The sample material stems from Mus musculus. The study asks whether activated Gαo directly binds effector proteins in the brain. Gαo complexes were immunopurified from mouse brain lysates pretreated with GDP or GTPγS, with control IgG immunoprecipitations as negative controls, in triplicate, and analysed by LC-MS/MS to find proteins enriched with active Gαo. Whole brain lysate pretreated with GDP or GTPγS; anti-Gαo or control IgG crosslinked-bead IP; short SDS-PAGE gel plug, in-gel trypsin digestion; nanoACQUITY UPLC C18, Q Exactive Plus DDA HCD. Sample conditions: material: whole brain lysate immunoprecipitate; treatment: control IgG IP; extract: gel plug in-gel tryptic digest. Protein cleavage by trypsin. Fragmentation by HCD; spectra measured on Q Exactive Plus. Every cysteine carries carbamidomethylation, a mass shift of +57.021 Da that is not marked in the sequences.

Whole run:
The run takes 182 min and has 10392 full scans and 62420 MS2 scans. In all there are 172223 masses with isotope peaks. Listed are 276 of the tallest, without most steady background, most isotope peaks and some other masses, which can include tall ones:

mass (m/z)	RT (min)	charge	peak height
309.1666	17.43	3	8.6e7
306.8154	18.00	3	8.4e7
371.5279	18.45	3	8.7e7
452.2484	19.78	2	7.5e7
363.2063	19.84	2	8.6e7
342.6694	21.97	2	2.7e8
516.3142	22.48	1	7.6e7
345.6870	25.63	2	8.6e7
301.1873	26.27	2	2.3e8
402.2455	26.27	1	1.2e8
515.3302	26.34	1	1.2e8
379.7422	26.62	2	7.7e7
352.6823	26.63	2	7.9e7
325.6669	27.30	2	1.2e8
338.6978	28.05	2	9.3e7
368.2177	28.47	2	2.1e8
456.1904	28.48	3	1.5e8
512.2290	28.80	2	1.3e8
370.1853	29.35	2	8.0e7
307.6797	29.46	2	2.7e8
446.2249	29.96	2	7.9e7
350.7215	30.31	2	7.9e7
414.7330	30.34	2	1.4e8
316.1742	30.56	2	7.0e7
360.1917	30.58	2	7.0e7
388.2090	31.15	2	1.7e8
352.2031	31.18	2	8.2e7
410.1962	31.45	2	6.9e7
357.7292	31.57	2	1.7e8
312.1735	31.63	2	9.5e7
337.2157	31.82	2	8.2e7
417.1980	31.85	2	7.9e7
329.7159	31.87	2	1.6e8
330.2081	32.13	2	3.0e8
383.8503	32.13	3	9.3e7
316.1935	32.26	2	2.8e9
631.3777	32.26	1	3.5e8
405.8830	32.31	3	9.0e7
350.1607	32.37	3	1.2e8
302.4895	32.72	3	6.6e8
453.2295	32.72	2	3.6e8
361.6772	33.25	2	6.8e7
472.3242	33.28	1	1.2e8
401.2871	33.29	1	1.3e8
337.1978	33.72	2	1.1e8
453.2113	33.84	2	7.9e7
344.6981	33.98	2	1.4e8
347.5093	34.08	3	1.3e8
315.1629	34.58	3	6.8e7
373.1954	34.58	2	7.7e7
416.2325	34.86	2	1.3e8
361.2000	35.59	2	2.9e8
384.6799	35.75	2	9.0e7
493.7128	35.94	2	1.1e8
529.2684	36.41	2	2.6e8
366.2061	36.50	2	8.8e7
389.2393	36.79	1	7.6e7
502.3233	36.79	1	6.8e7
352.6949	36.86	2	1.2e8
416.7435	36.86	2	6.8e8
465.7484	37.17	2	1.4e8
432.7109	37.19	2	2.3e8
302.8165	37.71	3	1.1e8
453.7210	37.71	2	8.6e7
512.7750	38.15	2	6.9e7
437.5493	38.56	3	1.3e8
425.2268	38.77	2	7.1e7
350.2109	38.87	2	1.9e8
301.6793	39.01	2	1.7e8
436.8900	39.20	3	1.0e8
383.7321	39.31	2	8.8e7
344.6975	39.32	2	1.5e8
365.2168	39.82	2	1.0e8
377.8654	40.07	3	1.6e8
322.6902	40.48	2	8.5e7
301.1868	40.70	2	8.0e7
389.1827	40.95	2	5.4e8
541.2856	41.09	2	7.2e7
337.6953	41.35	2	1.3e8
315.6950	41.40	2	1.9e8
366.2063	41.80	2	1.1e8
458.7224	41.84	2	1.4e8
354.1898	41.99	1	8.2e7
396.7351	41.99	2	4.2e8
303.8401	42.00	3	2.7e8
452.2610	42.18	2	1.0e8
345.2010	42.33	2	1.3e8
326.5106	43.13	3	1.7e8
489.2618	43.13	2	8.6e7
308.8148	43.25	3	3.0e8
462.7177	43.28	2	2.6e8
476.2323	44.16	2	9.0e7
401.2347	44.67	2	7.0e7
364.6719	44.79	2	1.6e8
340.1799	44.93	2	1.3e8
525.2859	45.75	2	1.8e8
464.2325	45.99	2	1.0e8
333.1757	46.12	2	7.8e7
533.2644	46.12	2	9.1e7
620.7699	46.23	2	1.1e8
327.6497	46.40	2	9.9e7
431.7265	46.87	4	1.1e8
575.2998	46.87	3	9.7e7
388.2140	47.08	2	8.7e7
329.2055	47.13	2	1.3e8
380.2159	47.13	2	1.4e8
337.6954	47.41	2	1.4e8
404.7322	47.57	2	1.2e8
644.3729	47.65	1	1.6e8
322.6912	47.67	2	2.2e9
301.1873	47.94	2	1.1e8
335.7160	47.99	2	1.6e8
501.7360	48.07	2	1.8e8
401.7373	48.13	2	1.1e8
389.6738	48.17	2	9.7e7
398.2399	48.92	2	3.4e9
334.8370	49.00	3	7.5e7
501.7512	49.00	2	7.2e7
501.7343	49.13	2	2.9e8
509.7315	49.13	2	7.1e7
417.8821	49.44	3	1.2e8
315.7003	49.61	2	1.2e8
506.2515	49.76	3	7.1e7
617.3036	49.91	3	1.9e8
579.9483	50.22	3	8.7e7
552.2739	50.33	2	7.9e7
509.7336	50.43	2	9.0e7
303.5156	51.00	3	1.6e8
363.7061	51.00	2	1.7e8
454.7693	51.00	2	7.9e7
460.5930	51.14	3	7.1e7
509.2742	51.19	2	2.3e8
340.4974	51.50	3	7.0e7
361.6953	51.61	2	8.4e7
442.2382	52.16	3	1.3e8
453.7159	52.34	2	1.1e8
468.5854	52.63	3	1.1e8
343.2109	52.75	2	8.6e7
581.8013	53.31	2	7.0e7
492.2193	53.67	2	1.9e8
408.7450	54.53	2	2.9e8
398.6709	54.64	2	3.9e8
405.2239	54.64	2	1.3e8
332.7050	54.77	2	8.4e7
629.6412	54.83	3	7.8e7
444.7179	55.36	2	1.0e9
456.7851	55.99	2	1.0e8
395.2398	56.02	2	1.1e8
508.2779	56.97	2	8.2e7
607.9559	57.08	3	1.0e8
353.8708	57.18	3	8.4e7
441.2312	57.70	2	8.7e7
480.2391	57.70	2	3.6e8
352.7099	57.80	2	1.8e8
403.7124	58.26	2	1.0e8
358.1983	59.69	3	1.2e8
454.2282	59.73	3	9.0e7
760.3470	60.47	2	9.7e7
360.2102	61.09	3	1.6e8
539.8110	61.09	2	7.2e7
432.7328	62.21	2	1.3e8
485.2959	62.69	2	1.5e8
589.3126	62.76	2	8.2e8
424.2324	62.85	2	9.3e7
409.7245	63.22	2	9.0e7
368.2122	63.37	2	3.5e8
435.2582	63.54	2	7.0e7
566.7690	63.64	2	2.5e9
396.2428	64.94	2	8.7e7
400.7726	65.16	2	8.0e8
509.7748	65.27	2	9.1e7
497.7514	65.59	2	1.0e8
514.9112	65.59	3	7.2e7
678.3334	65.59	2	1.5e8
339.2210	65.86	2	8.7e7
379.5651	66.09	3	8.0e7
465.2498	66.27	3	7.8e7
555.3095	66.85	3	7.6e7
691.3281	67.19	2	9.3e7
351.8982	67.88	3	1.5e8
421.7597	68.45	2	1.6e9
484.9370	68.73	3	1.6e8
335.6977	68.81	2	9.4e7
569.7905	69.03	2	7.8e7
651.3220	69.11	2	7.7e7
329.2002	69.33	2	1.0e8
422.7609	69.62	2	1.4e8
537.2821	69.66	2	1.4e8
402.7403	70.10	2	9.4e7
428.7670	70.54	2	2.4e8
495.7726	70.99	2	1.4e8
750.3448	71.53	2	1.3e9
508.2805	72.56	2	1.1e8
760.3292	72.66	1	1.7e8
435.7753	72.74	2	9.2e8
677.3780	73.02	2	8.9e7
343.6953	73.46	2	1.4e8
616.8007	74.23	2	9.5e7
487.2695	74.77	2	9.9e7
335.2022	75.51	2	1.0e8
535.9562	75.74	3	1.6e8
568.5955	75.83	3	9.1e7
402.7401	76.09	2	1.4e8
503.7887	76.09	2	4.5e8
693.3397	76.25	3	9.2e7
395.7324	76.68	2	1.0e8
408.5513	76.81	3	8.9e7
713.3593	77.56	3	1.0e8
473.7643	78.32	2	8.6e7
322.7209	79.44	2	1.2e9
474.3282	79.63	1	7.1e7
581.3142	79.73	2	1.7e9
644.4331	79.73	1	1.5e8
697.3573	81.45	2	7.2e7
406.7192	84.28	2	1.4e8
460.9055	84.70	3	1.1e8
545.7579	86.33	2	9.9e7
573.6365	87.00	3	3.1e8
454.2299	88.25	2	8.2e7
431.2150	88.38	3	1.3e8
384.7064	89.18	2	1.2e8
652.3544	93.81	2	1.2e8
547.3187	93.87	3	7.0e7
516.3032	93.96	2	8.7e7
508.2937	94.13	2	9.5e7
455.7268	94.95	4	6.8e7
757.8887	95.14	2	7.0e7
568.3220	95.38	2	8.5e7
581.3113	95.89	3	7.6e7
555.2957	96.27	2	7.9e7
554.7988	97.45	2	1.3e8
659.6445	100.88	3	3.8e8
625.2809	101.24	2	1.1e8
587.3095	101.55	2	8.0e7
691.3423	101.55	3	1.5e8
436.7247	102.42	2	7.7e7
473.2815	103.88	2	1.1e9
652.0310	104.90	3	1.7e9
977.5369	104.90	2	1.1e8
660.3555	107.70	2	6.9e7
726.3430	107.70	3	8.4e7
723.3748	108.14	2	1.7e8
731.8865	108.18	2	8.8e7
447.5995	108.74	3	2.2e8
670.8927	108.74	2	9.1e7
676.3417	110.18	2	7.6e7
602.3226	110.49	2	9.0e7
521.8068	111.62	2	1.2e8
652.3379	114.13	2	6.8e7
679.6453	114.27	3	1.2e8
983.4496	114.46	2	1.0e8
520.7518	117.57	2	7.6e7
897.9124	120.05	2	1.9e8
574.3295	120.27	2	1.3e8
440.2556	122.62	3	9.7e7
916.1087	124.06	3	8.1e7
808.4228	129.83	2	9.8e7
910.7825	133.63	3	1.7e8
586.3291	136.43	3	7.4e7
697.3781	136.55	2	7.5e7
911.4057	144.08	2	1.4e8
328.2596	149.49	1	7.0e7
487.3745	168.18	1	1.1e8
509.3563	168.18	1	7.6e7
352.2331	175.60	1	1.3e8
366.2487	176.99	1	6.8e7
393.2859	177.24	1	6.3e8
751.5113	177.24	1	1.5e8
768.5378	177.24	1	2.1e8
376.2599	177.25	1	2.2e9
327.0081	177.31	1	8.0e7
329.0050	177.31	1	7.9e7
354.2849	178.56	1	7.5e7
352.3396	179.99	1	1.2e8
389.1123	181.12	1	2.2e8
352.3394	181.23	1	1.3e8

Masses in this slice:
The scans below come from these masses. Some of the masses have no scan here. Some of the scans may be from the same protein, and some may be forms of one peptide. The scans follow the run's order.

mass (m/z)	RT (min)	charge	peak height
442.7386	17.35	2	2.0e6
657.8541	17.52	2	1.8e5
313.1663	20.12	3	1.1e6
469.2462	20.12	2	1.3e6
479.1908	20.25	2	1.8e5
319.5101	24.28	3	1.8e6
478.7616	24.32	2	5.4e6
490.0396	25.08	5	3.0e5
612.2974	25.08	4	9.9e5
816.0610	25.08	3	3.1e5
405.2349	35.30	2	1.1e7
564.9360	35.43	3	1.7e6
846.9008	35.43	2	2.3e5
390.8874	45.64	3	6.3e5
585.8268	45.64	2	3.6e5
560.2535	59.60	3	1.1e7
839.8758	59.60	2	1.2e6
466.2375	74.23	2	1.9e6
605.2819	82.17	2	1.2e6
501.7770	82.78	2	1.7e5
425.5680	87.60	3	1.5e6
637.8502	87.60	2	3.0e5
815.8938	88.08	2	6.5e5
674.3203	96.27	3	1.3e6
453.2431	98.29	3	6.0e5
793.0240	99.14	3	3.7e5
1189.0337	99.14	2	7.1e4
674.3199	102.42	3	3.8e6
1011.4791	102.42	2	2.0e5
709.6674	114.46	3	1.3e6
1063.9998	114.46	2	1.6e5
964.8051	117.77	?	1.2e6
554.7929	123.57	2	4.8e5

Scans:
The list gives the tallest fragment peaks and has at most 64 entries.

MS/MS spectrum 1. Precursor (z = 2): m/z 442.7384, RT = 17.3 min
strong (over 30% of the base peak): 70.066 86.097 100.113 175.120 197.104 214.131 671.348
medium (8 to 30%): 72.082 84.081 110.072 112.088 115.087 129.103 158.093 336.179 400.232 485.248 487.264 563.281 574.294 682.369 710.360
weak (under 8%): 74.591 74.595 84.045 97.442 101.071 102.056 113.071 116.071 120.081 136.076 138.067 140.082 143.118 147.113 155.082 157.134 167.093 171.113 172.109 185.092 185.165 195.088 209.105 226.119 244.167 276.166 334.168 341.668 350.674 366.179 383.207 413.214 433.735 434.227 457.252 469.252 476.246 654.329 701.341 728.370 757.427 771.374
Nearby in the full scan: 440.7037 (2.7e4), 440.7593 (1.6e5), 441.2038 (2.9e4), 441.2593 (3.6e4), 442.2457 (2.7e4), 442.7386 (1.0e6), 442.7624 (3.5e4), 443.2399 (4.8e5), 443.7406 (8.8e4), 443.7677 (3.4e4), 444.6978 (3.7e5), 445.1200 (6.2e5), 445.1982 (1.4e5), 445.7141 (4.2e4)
Peptide call: GRPSSPQR
Probability: 0.99
Source protein: Neurabin-1 (Ppp1r9a, H3BJD6)
Fragment assignments: y1 +R at 175.12 | y3 +PQ at 400.23 | y4 +S at 487.26 | y5 +S at 574.29 | y6 +P at 671.35 | y6^2 at 336.18 | b2 +GR at 214.13 | b5 +PSS at 485.25 | b7 +PQ at 710.36 | y1-NH3 at 158.09 | y3-NH3 at 383.21 | y4-H2O at 469.25 | y6-NH3 at 654.33 | b2-NH3 at 197.10 | a5 at 457.25 | a7 at 682.37 | p-H2O^2 at 433.74 | p-NH3^2 at 434.23 | int. PS at 185.09 | int. PQ at 226.12 | immonium P at 70.07 | immonium Q-NH3 at 84.05 | immonium Q at 101.07 | immonium R-NH3 at 112.09

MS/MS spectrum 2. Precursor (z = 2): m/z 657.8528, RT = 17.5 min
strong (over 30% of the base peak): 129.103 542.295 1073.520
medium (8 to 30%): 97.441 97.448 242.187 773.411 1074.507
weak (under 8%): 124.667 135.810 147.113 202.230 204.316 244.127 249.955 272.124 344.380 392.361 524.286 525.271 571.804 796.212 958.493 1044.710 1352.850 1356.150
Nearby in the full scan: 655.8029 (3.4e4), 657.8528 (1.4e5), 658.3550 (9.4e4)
Peptide call: LKDSNSKPPSNK
Probability: 0.90
Source protein: Neurabin-1 (Ppp1r9a, H3BJD6)
Fragment assignments: y1 +K at 147.11 | y5 at 542.30 | y9 at 958.49 | y10 +D at 1073.52 | b2 +LK at 242.19 | b7 at 773.41 | y1-H2O at 129.10 | y2-NH3 at 244.13 | y5-H2O at 524.29 | y5-NH3 at 525.27

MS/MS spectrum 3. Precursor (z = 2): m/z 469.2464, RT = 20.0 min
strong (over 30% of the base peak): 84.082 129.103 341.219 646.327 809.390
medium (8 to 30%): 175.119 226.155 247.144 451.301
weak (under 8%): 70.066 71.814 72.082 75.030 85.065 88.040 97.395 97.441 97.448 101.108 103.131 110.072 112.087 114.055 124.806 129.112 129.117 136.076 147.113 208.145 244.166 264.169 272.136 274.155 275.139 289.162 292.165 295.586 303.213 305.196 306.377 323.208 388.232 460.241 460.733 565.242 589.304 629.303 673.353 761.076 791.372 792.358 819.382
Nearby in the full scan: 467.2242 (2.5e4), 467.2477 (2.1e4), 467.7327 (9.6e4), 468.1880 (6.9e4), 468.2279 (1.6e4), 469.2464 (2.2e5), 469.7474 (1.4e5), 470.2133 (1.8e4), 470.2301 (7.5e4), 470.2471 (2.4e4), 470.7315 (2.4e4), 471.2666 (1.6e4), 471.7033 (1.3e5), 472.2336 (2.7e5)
Peptide call: KYGSNVNR
Probability: 0.99
Source protein: Neurabin-1 (Ppp1r9a, H3BJD6)
Fragment assignments: y1 +R at 175.12 | y2 +N at 289.16 | y3 +V at 388.23 | y5 +SN at 589.30 | y6 +G at 646.33 | y7 +Y at 809.39 | b2 +KY at 292.17 | y2-NH3 at 272.14 | y6-NH3 at 629.30 | y7-H2O at 791.37 | y7-NH3 at 792.36 | b2-H2O at 274.16 | b2-NH3 at 275.14 | a1 at 101.11 | a2 at 264.17 | p-H2O^2 at 460.24 | p-NH3^2 at 460.73 | immonium V at 72.08 | immonium K-NH3 at 84.08 | immonium R-NH3 at 112.09 | immonium R at 129.11 | immonium Y at 136.08

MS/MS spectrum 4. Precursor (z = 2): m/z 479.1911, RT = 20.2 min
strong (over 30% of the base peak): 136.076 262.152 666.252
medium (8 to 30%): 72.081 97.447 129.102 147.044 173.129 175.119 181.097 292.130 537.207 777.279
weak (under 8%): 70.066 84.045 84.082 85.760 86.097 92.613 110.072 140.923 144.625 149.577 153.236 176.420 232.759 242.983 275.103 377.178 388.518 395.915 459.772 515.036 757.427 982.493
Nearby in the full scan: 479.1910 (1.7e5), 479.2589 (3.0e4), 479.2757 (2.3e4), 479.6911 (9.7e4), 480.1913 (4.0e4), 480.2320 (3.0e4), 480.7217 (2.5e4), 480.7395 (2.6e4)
Peptide call: YQECDSR
Probability: 0.99
Source protein: Glutamate receptor ionotropic, NMDA 1 (Grin1, P35438)
Fragment assignments: y1 +R at 175.12 | y2 +S at 262.15 | y3 +D at 377.18 | y4 +C at 537.21 | y5 +E at 666.25 | b2 +YQ at 292.13 | y6-NH3 at 777.28 | b2-NH3 at 275.10 | immonium E-H2O at 84.05 | immonium Y at 136.08

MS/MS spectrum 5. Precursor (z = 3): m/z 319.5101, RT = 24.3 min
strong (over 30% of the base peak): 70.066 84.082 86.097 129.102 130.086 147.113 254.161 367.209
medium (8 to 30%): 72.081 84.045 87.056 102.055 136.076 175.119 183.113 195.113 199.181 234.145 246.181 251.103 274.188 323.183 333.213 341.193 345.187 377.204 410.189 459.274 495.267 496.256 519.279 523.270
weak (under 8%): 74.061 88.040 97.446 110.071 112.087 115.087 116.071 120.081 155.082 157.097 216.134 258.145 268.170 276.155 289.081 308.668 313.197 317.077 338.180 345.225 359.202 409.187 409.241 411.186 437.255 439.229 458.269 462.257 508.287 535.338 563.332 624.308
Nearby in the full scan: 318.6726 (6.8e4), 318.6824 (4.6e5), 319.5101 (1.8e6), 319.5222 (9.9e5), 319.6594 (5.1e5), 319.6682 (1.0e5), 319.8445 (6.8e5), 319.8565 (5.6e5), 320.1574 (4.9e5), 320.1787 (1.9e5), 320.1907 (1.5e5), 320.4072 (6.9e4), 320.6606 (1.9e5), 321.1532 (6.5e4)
Peptide call: RPSPGEVSK
Probability: 0.99
Source protein: Neurabin-1 (Ppp1r9a, H3BJD6)
Fragment assignments: y1 +K at 147.11 | y1^2 at 74.06 | y2 +S at 234.15 | y3 +V at 333.21 | y4 +E at 462.26 | y5 +G at 519.28 | y6^2 +P at 308.67 | b2 +RP at 254.16 | b3 +S at 341.19 | b5 +PG at 495.27 | b6 +E at 624.31 | y1-H2O at 129.10 | y1-NH3 at 130.09 | y2-H2O at 216.13 | b3-H2O at 323.18 | a3 at 313.20 | int. PG at 155.08 | immonium P at 70.07 | immonium V at 72.08 | immonium E-H2O at 84.05 | immonium K-NH3 at 84.08 | immonium E at 102.06 | immonium R-NH3 at 112.09

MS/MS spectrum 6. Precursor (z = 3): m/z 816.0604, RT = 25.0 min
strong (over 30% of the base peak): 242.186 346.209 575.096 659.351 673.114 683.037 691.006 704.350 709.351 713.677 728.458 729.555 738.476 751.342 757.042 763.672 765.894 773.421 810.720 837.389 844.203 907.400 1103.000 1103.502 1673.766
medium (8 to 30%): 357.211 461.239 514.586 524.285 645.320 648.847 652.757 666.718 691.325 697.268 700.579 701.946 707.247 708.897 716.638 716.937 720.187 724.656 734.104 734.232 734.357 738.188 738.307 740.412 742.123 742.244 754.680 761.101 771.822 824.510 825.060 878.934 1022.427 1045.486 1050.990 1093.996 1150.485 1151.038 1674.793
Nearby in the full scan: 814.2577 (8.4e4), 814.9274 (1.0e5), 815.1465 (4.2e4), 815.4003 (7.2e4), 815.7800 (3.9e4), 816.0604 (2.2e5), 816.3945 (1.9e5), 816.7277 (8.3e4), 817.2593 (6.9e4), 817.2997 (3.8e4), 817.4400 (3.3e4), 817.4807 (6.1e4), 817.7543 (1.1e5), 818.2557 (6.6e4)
Relative to scan 2, the neutral mass is about 1131.47 Da heavier. Recurring here: that scan's b2 and b7. Moved by the same mass: scan 2's y5 to 1673.77 (y15 here).
Peptide call: LKDSNSKPPSNKQDTDTEDAQK
Probability: 0.90
Source protein: Neurabin-1 (Ppp1r9a, H3BJD6)
Fragment assignments: y3 +AQK at 346.21 | y4 +D at 461.24 | y6 +TE at 691.33 | y8 +TD at 907.40 | y9 +D at 1022.43 | y10 +Q at 1150.49 | y15 at 1673.77 | y15^2 at 837.39 | y19^2 at 1045.49 | y20^2 +D at 1103.00 | b2 +LK at 242.19 | b3 +D at 357.21 | b6 +SNS at 645.32 | b7 +K at 773.42 | b12^2 at 648.85 | b19^2 at 1050.99 | y20-H2O^2 at 1094.00 | int. PPSNK at 524.29 | y20^2 iso1 at 1103.50

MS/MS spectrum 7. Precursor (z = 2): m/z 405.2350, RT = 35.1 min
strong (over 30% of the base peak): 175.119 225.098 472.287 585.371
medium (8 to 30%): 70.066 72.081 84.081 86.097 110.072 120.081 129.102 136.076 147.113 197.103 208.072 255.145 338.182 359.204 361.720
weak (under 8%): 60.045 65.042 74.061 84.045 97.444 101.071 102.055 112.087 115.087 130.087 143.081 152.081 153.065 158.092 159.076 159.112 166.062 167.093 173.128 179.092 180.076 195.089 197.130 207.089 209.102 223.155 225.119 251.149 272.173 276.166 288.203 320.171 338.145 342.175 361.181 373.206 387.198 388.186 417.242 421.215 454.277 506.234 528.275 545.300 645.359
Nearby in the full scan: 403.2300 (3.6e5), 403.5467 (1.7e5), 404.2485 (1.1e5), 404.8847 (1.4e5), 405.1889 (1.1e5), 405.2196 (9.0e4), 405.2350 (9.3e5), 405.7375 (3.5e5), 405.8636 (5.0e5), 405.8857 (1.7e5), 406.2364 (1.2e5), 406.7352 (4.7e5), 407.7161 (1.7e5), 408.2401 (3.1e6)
Peptide call: SHILSPR
Probability: 0.85
Close rivals: SHLLSPR, probability 0.15
I/L variants: identical fragment masses.
Source protein: Neurabin-1 (Ppp1r9a, H3BJD6)
Fragment assignments, assuming the first: y1 +R at 175.12 | y2 +P at 272.17 | y3 +S at 359.20 | y4 +L at 472.29 | y5 +I at 585.37 | y6^2 +H at 361.72 | b2 +SH at 225.10 | b3 +I at 338.18 | y1-NH3 at 158.09 | y2-NH3 at 255.15 | y3-NH3 at 342.18 | y4-H2O at 454.28 | b2-H2O at 207.09 | b3-H2O at 320.17 | a1 at 60.05 | a2 at 197.10 | int. HI-CO at 223.16 | int. HI at 251.15 | immonium P at 70.07 | immonium L/I at 86.10 | immonium H at 110.07 | immonium R-NH3 at 112.09

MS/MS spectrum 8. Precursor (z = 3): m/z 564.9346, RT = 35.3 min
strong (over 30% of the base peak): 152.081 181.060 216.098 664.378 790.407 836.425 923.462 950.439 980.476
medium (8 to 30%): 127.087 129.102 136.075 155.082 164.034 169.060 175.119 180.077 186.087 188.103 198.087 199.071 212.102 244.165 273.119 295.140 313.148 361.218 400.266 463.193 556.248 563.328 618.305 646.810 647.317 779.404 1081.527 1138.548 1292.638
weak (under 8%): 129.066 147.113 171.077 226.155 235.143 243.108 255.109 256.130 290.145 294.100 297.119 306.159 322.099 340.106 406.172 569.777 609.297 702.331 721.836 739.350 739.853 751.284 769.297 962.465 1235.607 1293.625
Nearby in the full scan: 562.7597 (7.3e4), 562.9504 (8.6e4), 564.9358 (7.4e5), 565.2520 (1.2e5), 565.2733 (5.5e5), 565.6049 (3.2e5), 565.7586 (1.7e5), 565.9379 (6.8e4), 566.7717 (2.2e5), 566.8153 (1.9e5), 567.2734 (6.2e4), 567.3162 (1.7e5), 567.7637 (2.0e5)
Peptide call: SQGQGPGTGSGDTYRPK
Probability: 0.99
Source protein: C-Jun-amino-terminal kinase-interacting protein 1 (Mapk8ip1, Q9WVI9)
Fragment assignments: y1 +K at 147.11 | y2 +P at 244.17 | y3 +R at 400.27 | y4 +Y at 563.33 | y5 +T at 664.38 | y6 +D at 779.40 | y7 +G at 836.43 | y8 +S at 923.46 | y9 +G at 980.48 | y10 +T at 1081.53 | y11 +G at 1138.55 | y11^2 at 569.78 | y12 +P at 1235.61 | y12^2 at 618.31 | y13^2 +G at 646.81 | y15^2 +GQ at 739.35 | b2 +SQ at 216.10 | b3 +G at 273.12 | y1-H2O at 129.10 | y2-H2O at 226.16 | y9-H2O at 962.47 | y12-H2O^2 at 609.30 | y14-NH3^2 at 702.33 | b2-H2O at 198.09 | b2-NH3 at 199.07 | b3-H2O at 255.11 | a2 at 188.10 | int. GP-CO at 127.09 | int. GP at 155.08 | int. QG at 186.09 | int. GPG at 212.10 | int. GQG at 243.11 | int. PGT at 256.13 | int. GPGT at 313.15 | immonium Y at 136.08 | y13^2 iso1 at 647.32 | y15^2 iso1 at 739.85

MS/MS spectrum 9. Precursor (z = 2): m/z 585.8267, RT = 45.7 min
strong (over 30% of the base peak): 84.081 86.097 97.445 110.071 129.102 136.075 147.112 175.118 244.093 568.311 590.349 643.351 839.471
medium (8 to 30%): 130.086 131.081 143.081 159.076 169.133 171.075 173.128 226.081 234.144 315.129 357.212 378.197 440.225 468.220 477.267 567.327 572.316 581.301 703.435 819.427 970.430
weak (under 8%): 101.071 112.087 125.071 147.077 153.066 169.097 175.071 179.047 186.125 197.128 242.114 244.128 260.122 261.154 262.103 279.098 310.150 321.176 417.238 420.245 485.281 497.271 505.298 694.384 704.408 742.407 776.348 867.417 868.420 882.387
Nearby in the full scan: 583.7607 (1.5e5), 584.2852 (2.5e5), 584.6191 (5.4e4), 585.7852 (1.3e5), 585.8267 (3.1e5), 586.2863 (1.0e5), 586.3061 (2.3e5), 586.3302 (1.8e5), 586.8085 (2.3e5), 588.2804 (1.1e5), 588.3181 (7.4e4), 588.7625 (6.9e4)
Peptide call: SATAHIIVGSSK
Probability: 0.99
Source protein: Phosphatidylinositol-3-phosphate phosphatase MTMR7 (Mtmr7, Q9Z2C9)
Fragment assignments: y1 +K at 147.11 | y2 +S at 234.14 | y3 +S at 321.18 | y4 +G at 378.20 | y5 +V at 477.27 | y6 +I at 590.35 | y7 +I at 703.44 | b2 +SA at 159.08 | b3 +T at 260.12 | b5 +AH at 468.22 | b6 +I at 581.30 | b7 +I at 694.38 | y1-H2O at 129.10 | y1-NH3 at 130.09 | b3-H2O at 242.11 | a2 at 131.08 | a5 at 440.23 | int. ATA at 244.13 | int. TAH at 310.15 | int. IVGS at 357.21 | immonium K-NH3 at 84.08 | immonium L/I at 86.10 | immonium H at 110.07

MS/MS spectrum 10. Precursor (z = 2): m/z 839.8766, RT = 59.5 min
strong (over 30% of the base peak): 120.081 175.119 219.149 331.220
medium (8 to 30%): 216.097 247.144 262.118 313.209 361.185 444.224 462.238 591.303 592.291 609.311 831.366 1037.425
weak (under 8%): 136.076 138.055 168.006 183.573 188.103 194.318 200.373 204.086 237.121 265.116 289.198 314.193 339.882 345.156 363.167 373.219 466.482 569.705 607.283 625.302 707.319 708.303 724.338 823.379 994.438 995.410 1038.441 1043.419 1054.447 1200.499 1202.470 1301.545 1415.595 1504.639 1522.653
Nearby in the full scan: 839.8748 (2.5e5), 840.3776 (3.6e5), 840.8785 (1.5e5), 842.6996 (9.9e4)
Peptide call: VFNTYSNEDYDRR
Probability: 0.99
Source protein: Neurabin-1 (Ppp1r9a, H3BJD6)
Fragment assignments: y1 +R at 175.12 | y2 +R at 331.22 | y4 +YD at 609.31 | y5 +D at 724.34 | y8 +SNE at 1054.45 | b2 +VF at 247.14 | b3 +N at 361.19 | b4 +T at 462.24 | b5 +Y at 625.30 | b12 at 1504.64 | y2-H2O at 313.21 | y2-NH3 at 314.19 | y4-H2O at 591.30 | y4-NH3 at 592.29 | y5-NH3 at 707.32 | y8-NH3 at 1037.43 | y9-NH3 at 1200.50 | y10-NH3 at 1301.55 | y11-NH3 at 1415.60 | y11-NH3^2 at 708.30 | b4-H2O at 444.22 | b5-H2O at 607.28 | a2 at 219.15 | p-NH3^2 at 831.37 | int. NT-CO at 188.10 | int. NT at 216.10 | int. FN at 262.12 | int. TY at 265.12 | int. FNT-H2O at 345.16 | int. FNT at 363.17 | immonium F at 120.08 | immonium Y at 136.08

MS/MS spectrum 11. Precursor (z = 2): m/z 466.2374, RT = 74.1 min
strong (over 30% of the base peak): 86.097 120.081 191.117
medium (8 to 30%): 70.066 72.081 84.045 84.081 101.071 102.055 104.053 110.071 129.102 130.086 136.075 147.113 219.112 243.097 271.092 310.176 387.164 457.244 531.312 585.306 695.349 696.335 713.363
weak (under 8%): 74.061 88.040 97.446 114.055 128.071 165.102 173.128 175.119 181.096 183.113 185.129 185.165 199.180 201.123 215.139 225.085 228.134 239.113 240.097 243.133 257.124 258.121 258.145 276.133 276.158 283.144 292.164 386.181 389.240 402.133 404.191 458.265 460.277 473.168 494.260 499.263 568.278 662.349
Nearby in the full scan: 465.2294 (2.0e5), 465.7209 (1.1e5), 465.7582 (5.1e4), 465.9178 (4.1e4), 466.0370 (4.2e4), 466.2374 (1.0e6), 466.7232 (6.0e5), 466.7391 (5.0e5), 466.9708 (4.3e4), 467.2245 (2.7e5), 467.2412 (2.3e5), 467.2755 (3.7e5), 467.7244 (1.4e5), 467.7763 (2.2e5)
Peptide call: AFQQFYK
Probability: 0.99
Source protein: C-Jun-amino-terminal kinase-interacting protein 1 (Mapk8ip1, Q9WVI9)
Fragment assignments: y1 +K at 147.11 | y2 +Y at 310.18 | y3 +F at 457.24 | y4 +Q at 585.31 | y5 +Q at 713.36 | b2 +AF at 219.11 | y1-H2O at 129.10 | y1-NH3 at 130.09 | y2-H2O at 292.16 | y4-NH3 at 568.28 | y5-NH3 at 696.34 | a2 at 191.12 | int. QQ at 257.12 | int. FQ at 276.13 | int. FQQ at 404.19 | immonium Q-NH3 at 84.05 | immonium K-NH3 at 84.08 | immonium Q at 101.07 | immonium F at 120.08 | immonium Y at 136.08

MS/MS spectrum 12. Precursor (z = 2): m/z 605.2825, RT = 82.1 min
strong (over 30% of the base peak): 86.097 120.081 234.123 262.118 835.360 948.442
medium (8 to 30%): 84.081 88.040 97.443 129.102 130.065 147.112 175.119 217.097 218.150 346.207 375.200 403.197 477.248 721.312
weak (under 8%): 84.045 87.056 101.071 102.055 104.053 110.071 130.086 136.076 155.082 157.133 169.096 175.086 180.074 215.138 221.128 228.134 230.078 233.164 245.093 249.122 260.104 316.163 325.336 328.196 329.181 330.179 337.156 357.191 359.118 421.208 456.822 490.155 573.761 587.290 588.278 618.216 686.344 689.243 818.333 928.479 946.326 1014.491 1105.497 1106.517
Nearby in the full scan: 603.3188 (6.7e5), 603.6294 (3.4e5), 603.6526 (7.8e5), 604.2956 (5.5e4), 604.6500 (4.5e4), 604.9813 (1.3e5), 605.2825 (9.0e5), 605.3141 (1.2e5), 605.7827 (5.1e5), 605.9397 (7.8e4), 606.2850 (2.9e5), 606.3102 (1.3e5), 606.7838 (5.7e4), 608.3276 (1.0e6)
Peptide call: NFINDEMQAK
Probability: 0.99
Source protein: Protein-L-isoaspartate O-methyltransferase domain-containing protein 1 (Pcmtd1, P59913)
Fragment assignments: y1 +K at 147.11 | y2 +A at 218.15 | y3 +Q at 346.21 | y4 +M at 477.25 | y6 +DE at 721.31 | y7 +N at 835.36 | y8 +I at 948.44 | b2 +NF at 262.12 | b3 +I at 375.20 | y1-H2O at 129.10 | y1-NH3 at 130.09 | y3-H2O at 328.20 | y3-NH3 at 329.18 | y5-H2O at 588.28 | y7-NH3 at 818.33 | b2-NH3 at 245.09 | b3-H2O at 357.19 | a1 at 87.06 | a2 at 234.12 | int. IN at 228.13 | int. ND at 230.08 | int. MQ at 260.10 | int. NDE at 359.12 | int. NDEM at 490.16 | immonium E-H2O at 84.05 | immonium K-NH3 at 84.08 | immonium L/I at 86.10 | immonium D at 88.04 | immonium Q at 101.07 | immonium E at 102.06 | immonium M at 104.05 | immonium F at 120.08

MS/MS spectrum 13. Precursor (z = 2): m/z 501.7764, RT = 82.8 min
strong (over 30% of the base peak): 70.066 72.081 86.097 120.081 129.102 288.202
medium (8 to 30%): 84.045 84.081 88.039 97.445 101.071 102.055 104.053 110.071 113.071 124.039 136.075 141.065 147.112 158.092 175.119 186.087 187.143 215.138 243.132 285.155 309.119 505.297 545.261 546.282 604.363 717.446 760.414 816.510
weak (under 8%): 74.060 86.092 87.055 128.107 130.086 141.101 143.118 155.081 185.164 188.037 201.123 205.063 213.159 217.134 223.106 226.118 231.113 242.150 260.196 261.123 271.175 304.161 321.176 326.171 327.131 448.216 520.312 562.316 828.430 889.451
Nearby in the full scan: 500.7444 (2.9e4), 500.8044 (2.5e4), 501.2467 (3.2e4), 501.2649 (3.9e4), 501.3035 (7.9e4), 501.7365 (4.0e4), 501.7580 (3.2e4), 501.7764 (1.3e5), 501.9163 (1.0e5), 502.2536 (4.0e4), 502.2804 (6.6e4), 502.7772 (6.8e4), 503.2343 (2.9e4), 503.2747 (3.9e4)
Peptide call: LETLLEER
Probability: 0.98
Source protein: Glutamate receptor ionotropic, NMDA 1 (Grin1, P35438)
Fragment assignments: y1 +R at 175.12 | y2 +E at 304.16 | y4 +LE at 546.28 | y6 +TL at 760.41 | y7 +E at 889.45 | b2 +LE at 243.13 | b7 at 828.43 | y1-NH3 at 158.09 | b3-H2O at 326.17 | a2 at 215.14 | immonium T at 74.06 | immonium E-H2O at 84.05 | immonium L/I at 86.10 | immonium E at 102.06
Probably mixed in: NAVIVALSSK (2+), giving y1 at 147.11 | b2 at 186.09 | b3 at 285.16 | y3 at 321.18 | y5 at 505.30 | y6 at 604.36 | y7 at 717.45 | y8 at 816.51

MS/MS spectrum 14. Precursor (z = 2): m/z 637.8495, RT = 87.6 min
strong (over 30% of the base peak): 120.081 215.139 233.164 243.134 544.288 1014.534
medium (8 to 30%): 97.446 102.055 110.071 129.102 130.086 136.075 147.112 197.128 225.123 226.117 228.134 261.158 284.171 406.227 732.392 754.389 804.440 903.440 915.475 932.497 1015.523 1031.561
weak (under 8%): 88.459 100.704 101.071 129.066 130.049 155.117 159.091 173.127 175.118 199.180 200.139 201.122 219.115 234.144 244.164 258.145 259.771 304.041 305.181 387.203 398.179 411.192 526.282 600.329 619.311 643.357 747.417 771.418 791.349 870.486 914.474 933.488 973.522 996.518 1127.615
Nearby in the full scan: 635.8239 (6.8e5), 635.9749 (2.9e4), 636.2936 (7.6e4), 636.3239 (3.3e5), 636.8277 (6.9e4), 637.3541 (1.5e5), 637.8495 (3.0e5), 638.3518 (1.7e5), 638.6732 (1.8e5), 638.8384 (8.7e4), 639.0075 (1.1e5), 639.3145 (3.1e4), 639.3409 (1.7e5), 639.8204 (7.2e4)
Peptide call: FLGSVQVPYHK
Probability: 0.99
Source protein: C-Jun-amino-terminal kinase-interacting protein 1 (Mapk8ip1, Q9WVI9)
Fragment assignments: y1 +K at 147.11 | y2 +H at 284.17 | y4 +PY at 544.29 | y5 +V at 643.36 | y6 +Q at 771.42 | y7 +V at 870.49 | y9 +GS at 1014.53 | y10 +L at 1127.62 | b2 +FL at 261.16 | y1-H2O at 129.10 | y1-NH3 at 130.09 | y6-NH3 at 754.39 | y9-H2O at 996.52 | b4-H2O at 387.20 | b9-H2O at 973.52 | a2 at 233.16 | int. VP at 197.13 | int. VQ-CO at 200.14 | int. VQ at 228.13 | int. LGS at 258.15 | int. PYH at 398.18 | immonium Q at 101.07 | immonium H at 110.07 | immonium F at 120.08 | immonium Y at 136.08

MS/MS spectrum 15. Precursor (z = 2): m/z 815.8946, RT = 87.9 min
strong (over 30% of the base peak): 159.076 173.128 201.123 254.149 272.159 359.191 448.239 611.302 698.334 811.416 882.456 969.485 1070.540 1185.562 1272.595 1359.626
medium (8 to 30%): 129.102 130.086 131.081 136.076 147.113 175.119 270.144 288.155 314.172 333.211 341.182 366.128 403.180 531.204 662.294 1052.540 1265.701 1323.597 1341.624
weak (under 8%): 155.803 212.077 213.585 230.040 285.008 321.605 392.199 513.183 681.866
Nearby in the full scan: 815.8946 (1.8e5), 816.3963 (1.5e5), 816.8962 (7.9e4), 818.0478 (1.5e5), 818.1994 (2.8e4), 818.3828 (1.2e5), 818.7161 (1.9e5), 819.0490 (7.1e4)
Peptide call: ASLSSDTSALSYDSVK
Probability: 0.99
Source protein: C-Jun-amino-terminal kinase-interacting protein 1 (Mapk8ip1, Q9WVI9)
Fragment assignments: y1 +K at 147.11 | y3 +SV at 333.21 | y4 +D at 448.24 | y5 +Y at 611.30 | y6 +S at 698.33 | y7 +L at 811.42 | y8 +A at 882.46 | y9 +S at 969.49 | y10 +T at 1070.54 | y11 +D at 1185.56 | y12 +S at 1272.60 | y13 +S at 1359.63 | b2 +AS at 159.08 | b3 +L at 272.16 | b4 +S at 359.19 | b7 +SDT at 662.29 | y1-H2O at 129.10 | y1-NH3 at 130.09 | y13-H2O at 1341.62 | b3-H2O at 254.15 | b4-H2O at 341.18 | a2 at 131.08 | int. SL-CO at 173.13 | int. SL at 201.12 | int. SLS-H2O at 270.14 | int. SLS at 288.16 | int. SYD at 366.13 | int. LSSD at 403.18 | immonium Y at 136.08

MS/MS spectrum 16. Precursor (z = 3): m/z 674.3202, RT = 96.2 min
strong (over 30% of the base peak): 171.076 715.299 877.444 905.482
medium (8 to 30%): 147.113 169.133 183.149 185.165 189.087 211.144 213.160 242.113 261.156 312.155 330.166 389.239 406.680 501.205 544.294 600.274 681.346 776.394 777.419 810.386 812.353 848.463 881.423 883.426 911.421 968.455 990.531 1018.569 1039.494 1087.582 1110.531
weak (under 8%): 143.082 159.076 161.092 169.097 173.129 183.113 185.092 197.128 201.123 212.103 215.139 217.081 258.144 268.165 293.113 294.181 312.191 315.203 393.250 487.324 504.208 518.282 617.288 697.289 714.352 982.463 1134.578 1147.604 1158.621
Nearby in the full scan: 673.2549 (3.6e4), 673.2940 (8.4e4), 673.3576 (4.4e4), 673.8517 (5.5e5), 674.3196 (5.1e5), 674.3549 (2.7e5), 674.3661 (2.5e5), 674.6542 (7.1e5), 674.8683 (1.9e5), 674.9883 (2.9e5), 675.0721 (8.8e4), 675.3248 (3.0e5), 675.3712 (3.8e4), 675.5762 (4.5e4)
Peptide call: RNDDVDPVAASAEYELEK
Probability: 0.99
Source protein: Neurabin-1 (Ppp1r9a, H3BJD6)
Fragment assignments: y1 +K at 147.11 | y3 +LE at 389.24 | y4 +E at 518.28 | y5 +Y at 681.35 | y6 +E at 810.39 | y7 +A at 881.42 | y8 +S at 968.46 | y9 +A at 1039.49 | y10 +A at 1110.53 | b4 at 501.21 | b5 +V at 600.27 | b6 +D at 715.30 | b7 +P at 812.35 | b7^2 at 406.68 | b8 +V at 911.42 | b9 +A at 982.46 | y2-H2O at 258.14 | b6-H2O at 697.29 | a8 at 883.43 | int. AA at 143.08 | int. AS at 159.08 | int. PV-CO at 169.13 | int. PV at 197.13 | int. PVA at 268.17 | int. EY at 293.11 | int. VDP at 312.16

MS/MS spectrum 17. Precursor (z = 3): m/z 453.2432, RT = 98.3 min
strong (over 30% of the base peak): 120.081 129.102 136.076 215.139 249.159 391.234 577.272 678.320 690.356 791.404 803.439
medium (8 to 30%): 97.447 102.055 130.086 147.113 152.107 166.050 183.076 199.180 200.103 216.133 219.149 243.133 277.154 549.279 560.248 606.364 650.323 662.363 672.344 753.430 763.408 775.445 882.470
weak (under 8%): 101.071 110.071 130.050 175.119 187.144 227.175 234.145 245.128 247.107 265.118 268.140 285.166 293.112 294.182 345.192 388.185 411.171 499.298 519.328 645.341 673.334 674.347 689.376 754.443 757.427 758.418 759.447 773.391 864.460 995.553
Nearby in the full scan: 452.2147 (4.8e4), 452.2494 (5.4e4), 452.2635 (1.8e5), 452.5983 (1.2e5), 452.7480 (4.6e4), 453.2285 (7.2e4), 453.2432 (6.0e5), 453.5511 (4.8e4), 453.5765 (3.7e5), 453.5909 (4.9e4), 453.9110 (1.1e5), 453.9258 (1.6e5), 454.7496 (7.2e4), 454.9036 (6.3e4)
Peptide call: AQYIEFSKPFK
Probability: 0.99
Source protein: Glutamate receptor ionotropic, NMDA 1 (Grin1, P35438)
Fragment assignments: y1 +K at 147.11 | y2 +F at 294.18 | y3 +P at 391.23 | y4 +K at 519.33 | y5 +S at 606.36 | y6 +F at 753.43 | y7 +E at 882.47 | y8 +I at 995.55 | b2 +AQ at 200.10 | y1-H2O at 129.10 | y1-NH3 at 130.09 | y2-NH3 at 277.15 | y7-H2O at 864.46 | b2-NH3 at 183.08 | immonium Q at 101.07 | immonium E at 102.06 | immonium F at 120.08 | immonium Y at 136.08

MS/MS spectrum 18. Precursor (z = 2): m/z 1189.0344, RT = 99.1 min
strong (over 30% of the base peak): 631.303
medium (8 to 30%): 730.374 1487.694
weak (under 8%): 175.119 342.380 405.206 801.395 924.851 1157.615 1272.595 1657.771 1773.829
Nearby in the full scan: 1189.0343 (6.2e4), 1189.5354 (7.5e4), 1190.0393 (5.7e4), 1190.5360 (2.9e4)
Peptide call: QTSCQDGLSQDLNEAVPETER
Probability: 0.90
Source protein: Neurabin-1 (Ppp1r9a, H3BJD6)
Fragment assignments: y1 +R at 175.12 | y3 +TE at 405.21 | y5 +PE at 631.30 | y6 +V at 730.37 | y7 +A at 801.40 | y11 at 1272.60 | y13 +SQ at 1487.69 | y15 +GL at 1657.77

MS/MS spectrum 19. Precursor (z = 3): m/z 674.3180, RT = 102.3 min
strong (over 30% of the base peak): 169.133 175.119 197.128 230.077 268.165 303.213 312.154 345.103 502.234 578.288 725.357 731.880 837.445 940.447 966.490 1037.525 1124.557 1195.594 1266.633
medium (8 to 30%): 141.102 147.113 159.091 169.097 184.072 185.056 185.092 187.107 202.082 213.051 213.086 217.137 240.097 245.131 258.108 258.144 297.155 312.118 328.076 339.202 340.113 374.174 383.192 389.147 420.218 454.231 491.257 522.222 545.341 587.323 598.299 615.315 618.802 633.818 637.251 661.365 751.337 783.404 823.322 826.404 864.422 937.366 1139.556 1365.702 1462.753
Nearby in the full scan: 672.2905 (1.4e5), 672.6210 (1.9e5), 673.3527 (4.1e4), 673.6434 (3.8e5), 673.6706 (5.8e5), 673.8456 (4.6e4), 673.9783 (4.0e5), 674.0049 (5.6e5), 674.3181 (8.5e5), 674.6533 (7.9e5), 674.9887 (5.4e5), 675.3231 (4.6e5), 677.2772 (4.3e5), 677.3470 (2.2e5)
Peptide call: NDDVDPVAASAEYELEKR
Probability: 0.99
Source protein: Neurabin-1 (Ppp1r9a, H3BJD6)
Fragment assignments: y1 +R at 175.12 | y2 +K at 303.21 | y4 +LE at 545.34 | y6 +YE at 837.45 | y7 +E at 966.49 | y8 +A at 1037.53 | y9 +S at 1124.56 | y10 +A at 1195.59 | y10^2 at 598.30 | y11 +A at 1266.63 | y11^2 at 633.82 | y12 +V at 1365.70 | y13 +P at 1462.75 | y13^2 at 731.88 | b2 +ND at 230.08 | b3 +D at 345.10 | b2-NH3 at 213.05 | b3-NH3 at 328.08 | a2 at 202.08 | int. PV-CO at 169.13 | int. DP-CO at 185.09 | int. PV at 197.13 | int. DP at 213.09 | int. EK at 258.14 | int. PVA at 268.17 | int. VDP at 312.15 | int. PVAA at 339.20 | int. DPVA at 383.19
Probably mixed in: IMEQIPAPAQNTFSASSAR (3+), giving b2 at 245.13 | b3 at 374.17 | y4 at 420.22 | y5 at 491.26 | b4 at 502.23 | y6 at 578.29 | b5 at 615.32 | y7 at 725.36 | b7 at 783.40 | y8 at 826.40 | y9 at 940.45

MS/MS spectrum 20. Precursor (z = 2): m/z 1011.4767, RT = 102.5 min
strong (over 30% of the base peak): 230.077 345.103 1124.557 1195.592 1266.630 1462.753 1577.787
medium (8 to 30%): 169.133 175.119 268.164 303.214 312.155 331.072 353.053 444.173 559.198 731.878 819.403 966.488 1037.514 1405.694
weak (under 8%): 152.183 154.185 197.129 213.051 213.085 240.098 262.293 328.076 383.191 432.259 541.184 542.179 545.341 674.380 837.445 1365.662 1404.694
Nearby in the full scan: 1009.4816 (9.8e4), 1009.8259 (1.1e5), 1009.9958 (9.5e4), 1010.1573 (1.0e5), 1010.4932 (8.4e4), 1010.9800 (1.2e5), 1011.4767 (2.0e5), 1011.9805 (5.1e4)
Peptide call: NDDVDPVAASAEYELEKR with an M+1 precursor
Probability: 0.99
Source protein: Neurabin-1 (Ppp1r9a, H3BJD6)
Fragment assignments: y1 +R at 175.12 | y2 +K at 303.21 | y3 +E at 432.26 | y4 +L at 545.34 | y5 +E at 674.38 | y6 +Y at 837.45 | y7 +E at 966.49 | y9 +SA at 1124.56 | y10 +A at 1195.59 | y11 +A at 1266.63 | y13 +PV at 1462.75 | y13^2 at 731.88 | y14 +D at 1577.79 | b2 +ND at 230.08 | b3 +D at 345.10 | b4 +V at 444.17 | b5 +D at 559.20 | b2-NH3 at 213.05 | b3-NH3 at 328.08 | b5-H2O at 541.18 | int. PV-CO at 169.13 | int. PV at 197.13 | int. DP at 213.09 | int. PVA at 268.16 | int. VDP at 312.16 | int. DPVA at 383.19

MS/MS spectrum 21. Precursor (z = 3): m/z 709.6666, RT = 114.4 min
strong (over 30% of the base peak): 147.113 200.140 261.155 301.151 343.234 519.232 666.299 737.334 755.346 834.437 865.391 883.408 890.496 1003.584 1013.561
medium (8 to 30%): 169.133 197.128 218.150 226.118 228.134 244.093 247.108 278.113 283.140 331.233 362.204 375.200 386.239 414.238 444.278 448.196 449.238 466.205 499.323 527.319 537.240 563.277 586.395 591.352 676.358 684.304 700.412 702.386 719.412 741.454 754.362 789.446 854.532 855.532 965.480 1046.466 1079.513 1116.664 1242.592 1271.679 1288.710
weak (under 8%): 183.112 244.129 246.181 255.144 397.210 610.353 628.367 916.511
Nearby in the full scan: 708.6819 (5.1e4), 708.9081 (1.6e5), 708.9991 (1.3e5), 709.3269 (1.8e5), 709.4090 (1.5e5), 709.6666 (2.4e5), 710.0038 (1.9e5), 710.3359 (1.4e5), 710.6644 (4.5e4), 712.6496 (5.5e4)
Peptide call: NLFMQM(ox)GM(ox)EPSENAAIIAK
Probability: 0.35
Close rivals: NLFM(ox)QMGM(ox)EPSENAAIIAK, probability 0.30; NLFM(ox)QM(ox)GMEPSENAAIIAK, probability 0.20
The site of the modification is ambiguous.
Source protein: Neurabin-1 (Ppp1r9a, H3BJD6)
Fragment assignments, assuming the first: y1 +K at 147.11 | y2 +A at 218.15 | y3 +I at 331.23 | y6 +AAI at 586.40 | y9 +SEN at 916.51 | y10 +P at 1013.56 | b2 +NL at 228.13 | b3 +F at 375.20 | a2 at 200.14

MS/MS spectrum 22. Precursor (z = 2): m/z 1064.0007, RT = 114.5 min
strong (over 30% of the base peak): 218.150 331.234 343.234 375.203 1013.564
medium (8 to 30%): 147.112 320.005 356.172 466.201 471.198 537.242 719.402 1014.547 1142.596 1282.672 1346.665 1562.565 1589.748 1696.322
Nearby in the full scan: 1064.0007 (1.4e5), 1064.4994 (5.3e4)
Peptide call: NLFMQM(ox)GM(ox)EPSENAAIIAK
Probability: 0.60
Close rivals: NLFM(ox)QMGM(ox)EPSENAAIIAK, probability 0.30; something else, probability 0.10
The site of the modification is ambiguous.
Source protein: Neurabin-1 (Ppp1r9a, H3BJD6)
Fragment assignments, assuming the first: y1 +K at 147.11 | y2 +A at 218.15 | y3 +I at 331.23 | y10 at 1013.56 | y11 +E at 1142.60 | y13 +GM(ox) at 1346.67 | b3 +NLF at 375.20 | y13-CH4SO at 1282.67

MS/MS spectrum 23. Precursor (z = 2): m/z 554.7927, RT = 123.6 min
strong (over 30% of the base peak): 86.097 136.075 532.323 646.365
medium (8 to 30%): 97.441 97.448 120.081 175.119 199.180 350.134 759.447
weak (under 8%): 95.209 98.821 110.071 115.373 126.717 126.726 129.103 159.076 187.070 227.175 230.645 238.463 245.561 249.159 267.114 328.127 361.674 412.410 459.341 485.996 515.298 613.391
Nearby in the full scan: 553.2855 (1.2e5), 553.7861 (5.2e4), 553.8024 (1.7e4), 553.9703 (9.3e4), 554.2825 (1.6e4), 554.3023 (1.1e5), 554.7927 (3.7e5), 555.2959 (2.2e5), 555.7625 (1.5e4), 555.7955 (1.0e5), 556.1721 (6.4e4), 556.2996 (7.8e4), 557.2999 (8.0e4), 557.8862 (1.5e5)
Peptide call: ADYLNPLFR
Probability: 0.99
Source protein: Phosphatidylinositol-3-phosphate phosphatase MTMR7 (Mtmr7, Q9Z2C9)
Fragment assignments: y1 +R at 175.12 | y4 +PLF at 532.32 | y5 +N at 646.37 | y6 +L at 759.45 | b2 +AD at 187.07 | b3 +Y at 350.13 | y4-NH3 at 515.30 | a2 at 159.08 | immonium L/I at 86.10 | immonium F at 120.08 | immonium Y at 136.08

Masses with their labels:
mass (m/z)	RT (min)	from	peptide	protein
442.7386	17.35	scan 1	GRPSSPQR	Ppp1r9a
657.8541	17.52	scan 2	LKDSNSKPPSNK	Ppp1r9a
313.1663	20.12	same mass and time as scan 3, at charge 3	KYGSNVNR	Ppp1r9a
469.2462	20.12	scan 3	KYGSNVNR	Ppp1r9a
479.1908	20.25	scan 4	YQECDSR	Grin1
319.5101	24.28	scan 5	RPSPGEVSK	Ppp1r9a
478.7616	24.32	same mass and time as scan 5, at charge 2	RPSPGEVSK	Ppp1r9a
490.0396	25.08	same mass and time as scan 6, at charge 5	LKDSNSKPPSNKQDTDTEDAQK	Ppp1r9a
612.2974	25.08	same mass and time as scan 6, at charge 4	LKDSNSKPPSNKQDTDTEDAQK	Ppp1r9a
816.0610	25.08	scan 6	LKDSNSKPPSNKQDTDTEDAQK	Ppp1r9a
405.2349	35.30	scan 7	SHILSPR	Ppp1r9a
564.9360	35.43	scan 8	SQGQGPGTGSGDTYRPK	Mapk8ip1
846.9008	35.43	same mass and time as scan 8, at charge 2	SQGQGPGTGSGDTYRPK	Mapk8ip1
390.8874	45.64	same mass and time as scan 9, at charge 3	SATAHIIVGSSK	Mtmr7
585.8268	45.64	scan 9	SATAHIIVGSSK	Mtmr7
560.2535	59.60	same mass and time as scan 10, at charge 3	VFNTYSNEDYDRR	Ppp1r9a
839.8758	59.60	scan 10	VFNTYSNEDYDRR	Ppp1r9a
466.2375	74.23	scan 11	AFQQFYK	Mapk8ip1
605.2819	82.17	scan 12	NFINDEMQAK	Pcmtd1
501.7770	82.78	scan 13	LETLLEER	Grin1
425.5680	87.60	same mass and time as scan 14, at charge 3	FLGSVQVPYHK	Mapk8ip1
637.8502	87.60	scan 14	FLGSVQVPYHK	Mapk8ip1
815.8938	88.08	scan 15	ASLSSDTSALSYDSVK	Mapk8ip1
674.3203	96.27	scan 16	RNDDVDPVAASAEYELEK	Ppp1r9a
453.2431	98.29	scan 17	AQYIEFSKPFK	Grin1
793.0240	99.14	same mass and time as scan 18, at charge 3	QTSCQDGLSQDLNEAVPETER	Ppp1r9a
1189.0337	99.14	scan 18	QTSCQDGLSQDLNEAVPETER	Ppp1r9a
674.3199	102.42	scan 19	NDDVDPVAASAEYELEKR	Ppp1r9a
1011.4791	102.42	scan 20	NDDVDPVAASAEYELEKR with an M+1 precursor	Ppp1r9a
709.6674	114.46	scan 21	NLFMQM(ox)GM(ox)EPSENAAIIAK (site uncertain)	Ppp1r9a
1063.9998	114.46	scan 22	NLFMQM(ox)GM(ox)EPSENAAIIAK (site uncertain)	Ppp1r9a
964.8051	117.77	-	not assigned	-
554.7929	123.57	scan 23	ADYLNPLFR	Mtmr7

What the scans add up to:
- Scans 1, 2, 3, 5, 6, 7, 10, 16, 18, 19, 20, 21 and 22: 11 peptides of Neurabin-1 (Ppp1r9a, H3BJD6). These scans cover residues 58-65, 68-86, 91-98, 252-273, 335-341, 467-497, 839-847 and 858-878 of its 1292 residues.
- Scans 4, 13 and 17: 3 peptides of Glutamate receptor ionotropic, NMDA 1 (Grin1, P35438). These scans cover residues 180-187, 524-534 and 795-801 of its 938 residues.
- Scans 8, 11, 14 and 15: 4 peptides of C-Jun-amino-terminal kinase-interacting protein 1 (Mapk8ip1, Q9WVI9). These scans cover residues 139-155, 361-376, 567-577 and 686-692 of its 707 residues.
- Scans 9 and 23: 2 peptides of Phosphatidylinositol-3-phosphate phosphatase MTMR7 (Mtmr7, Q9Z2C9). These scans cover residues 170-181 and 468-476 of its 660 residues.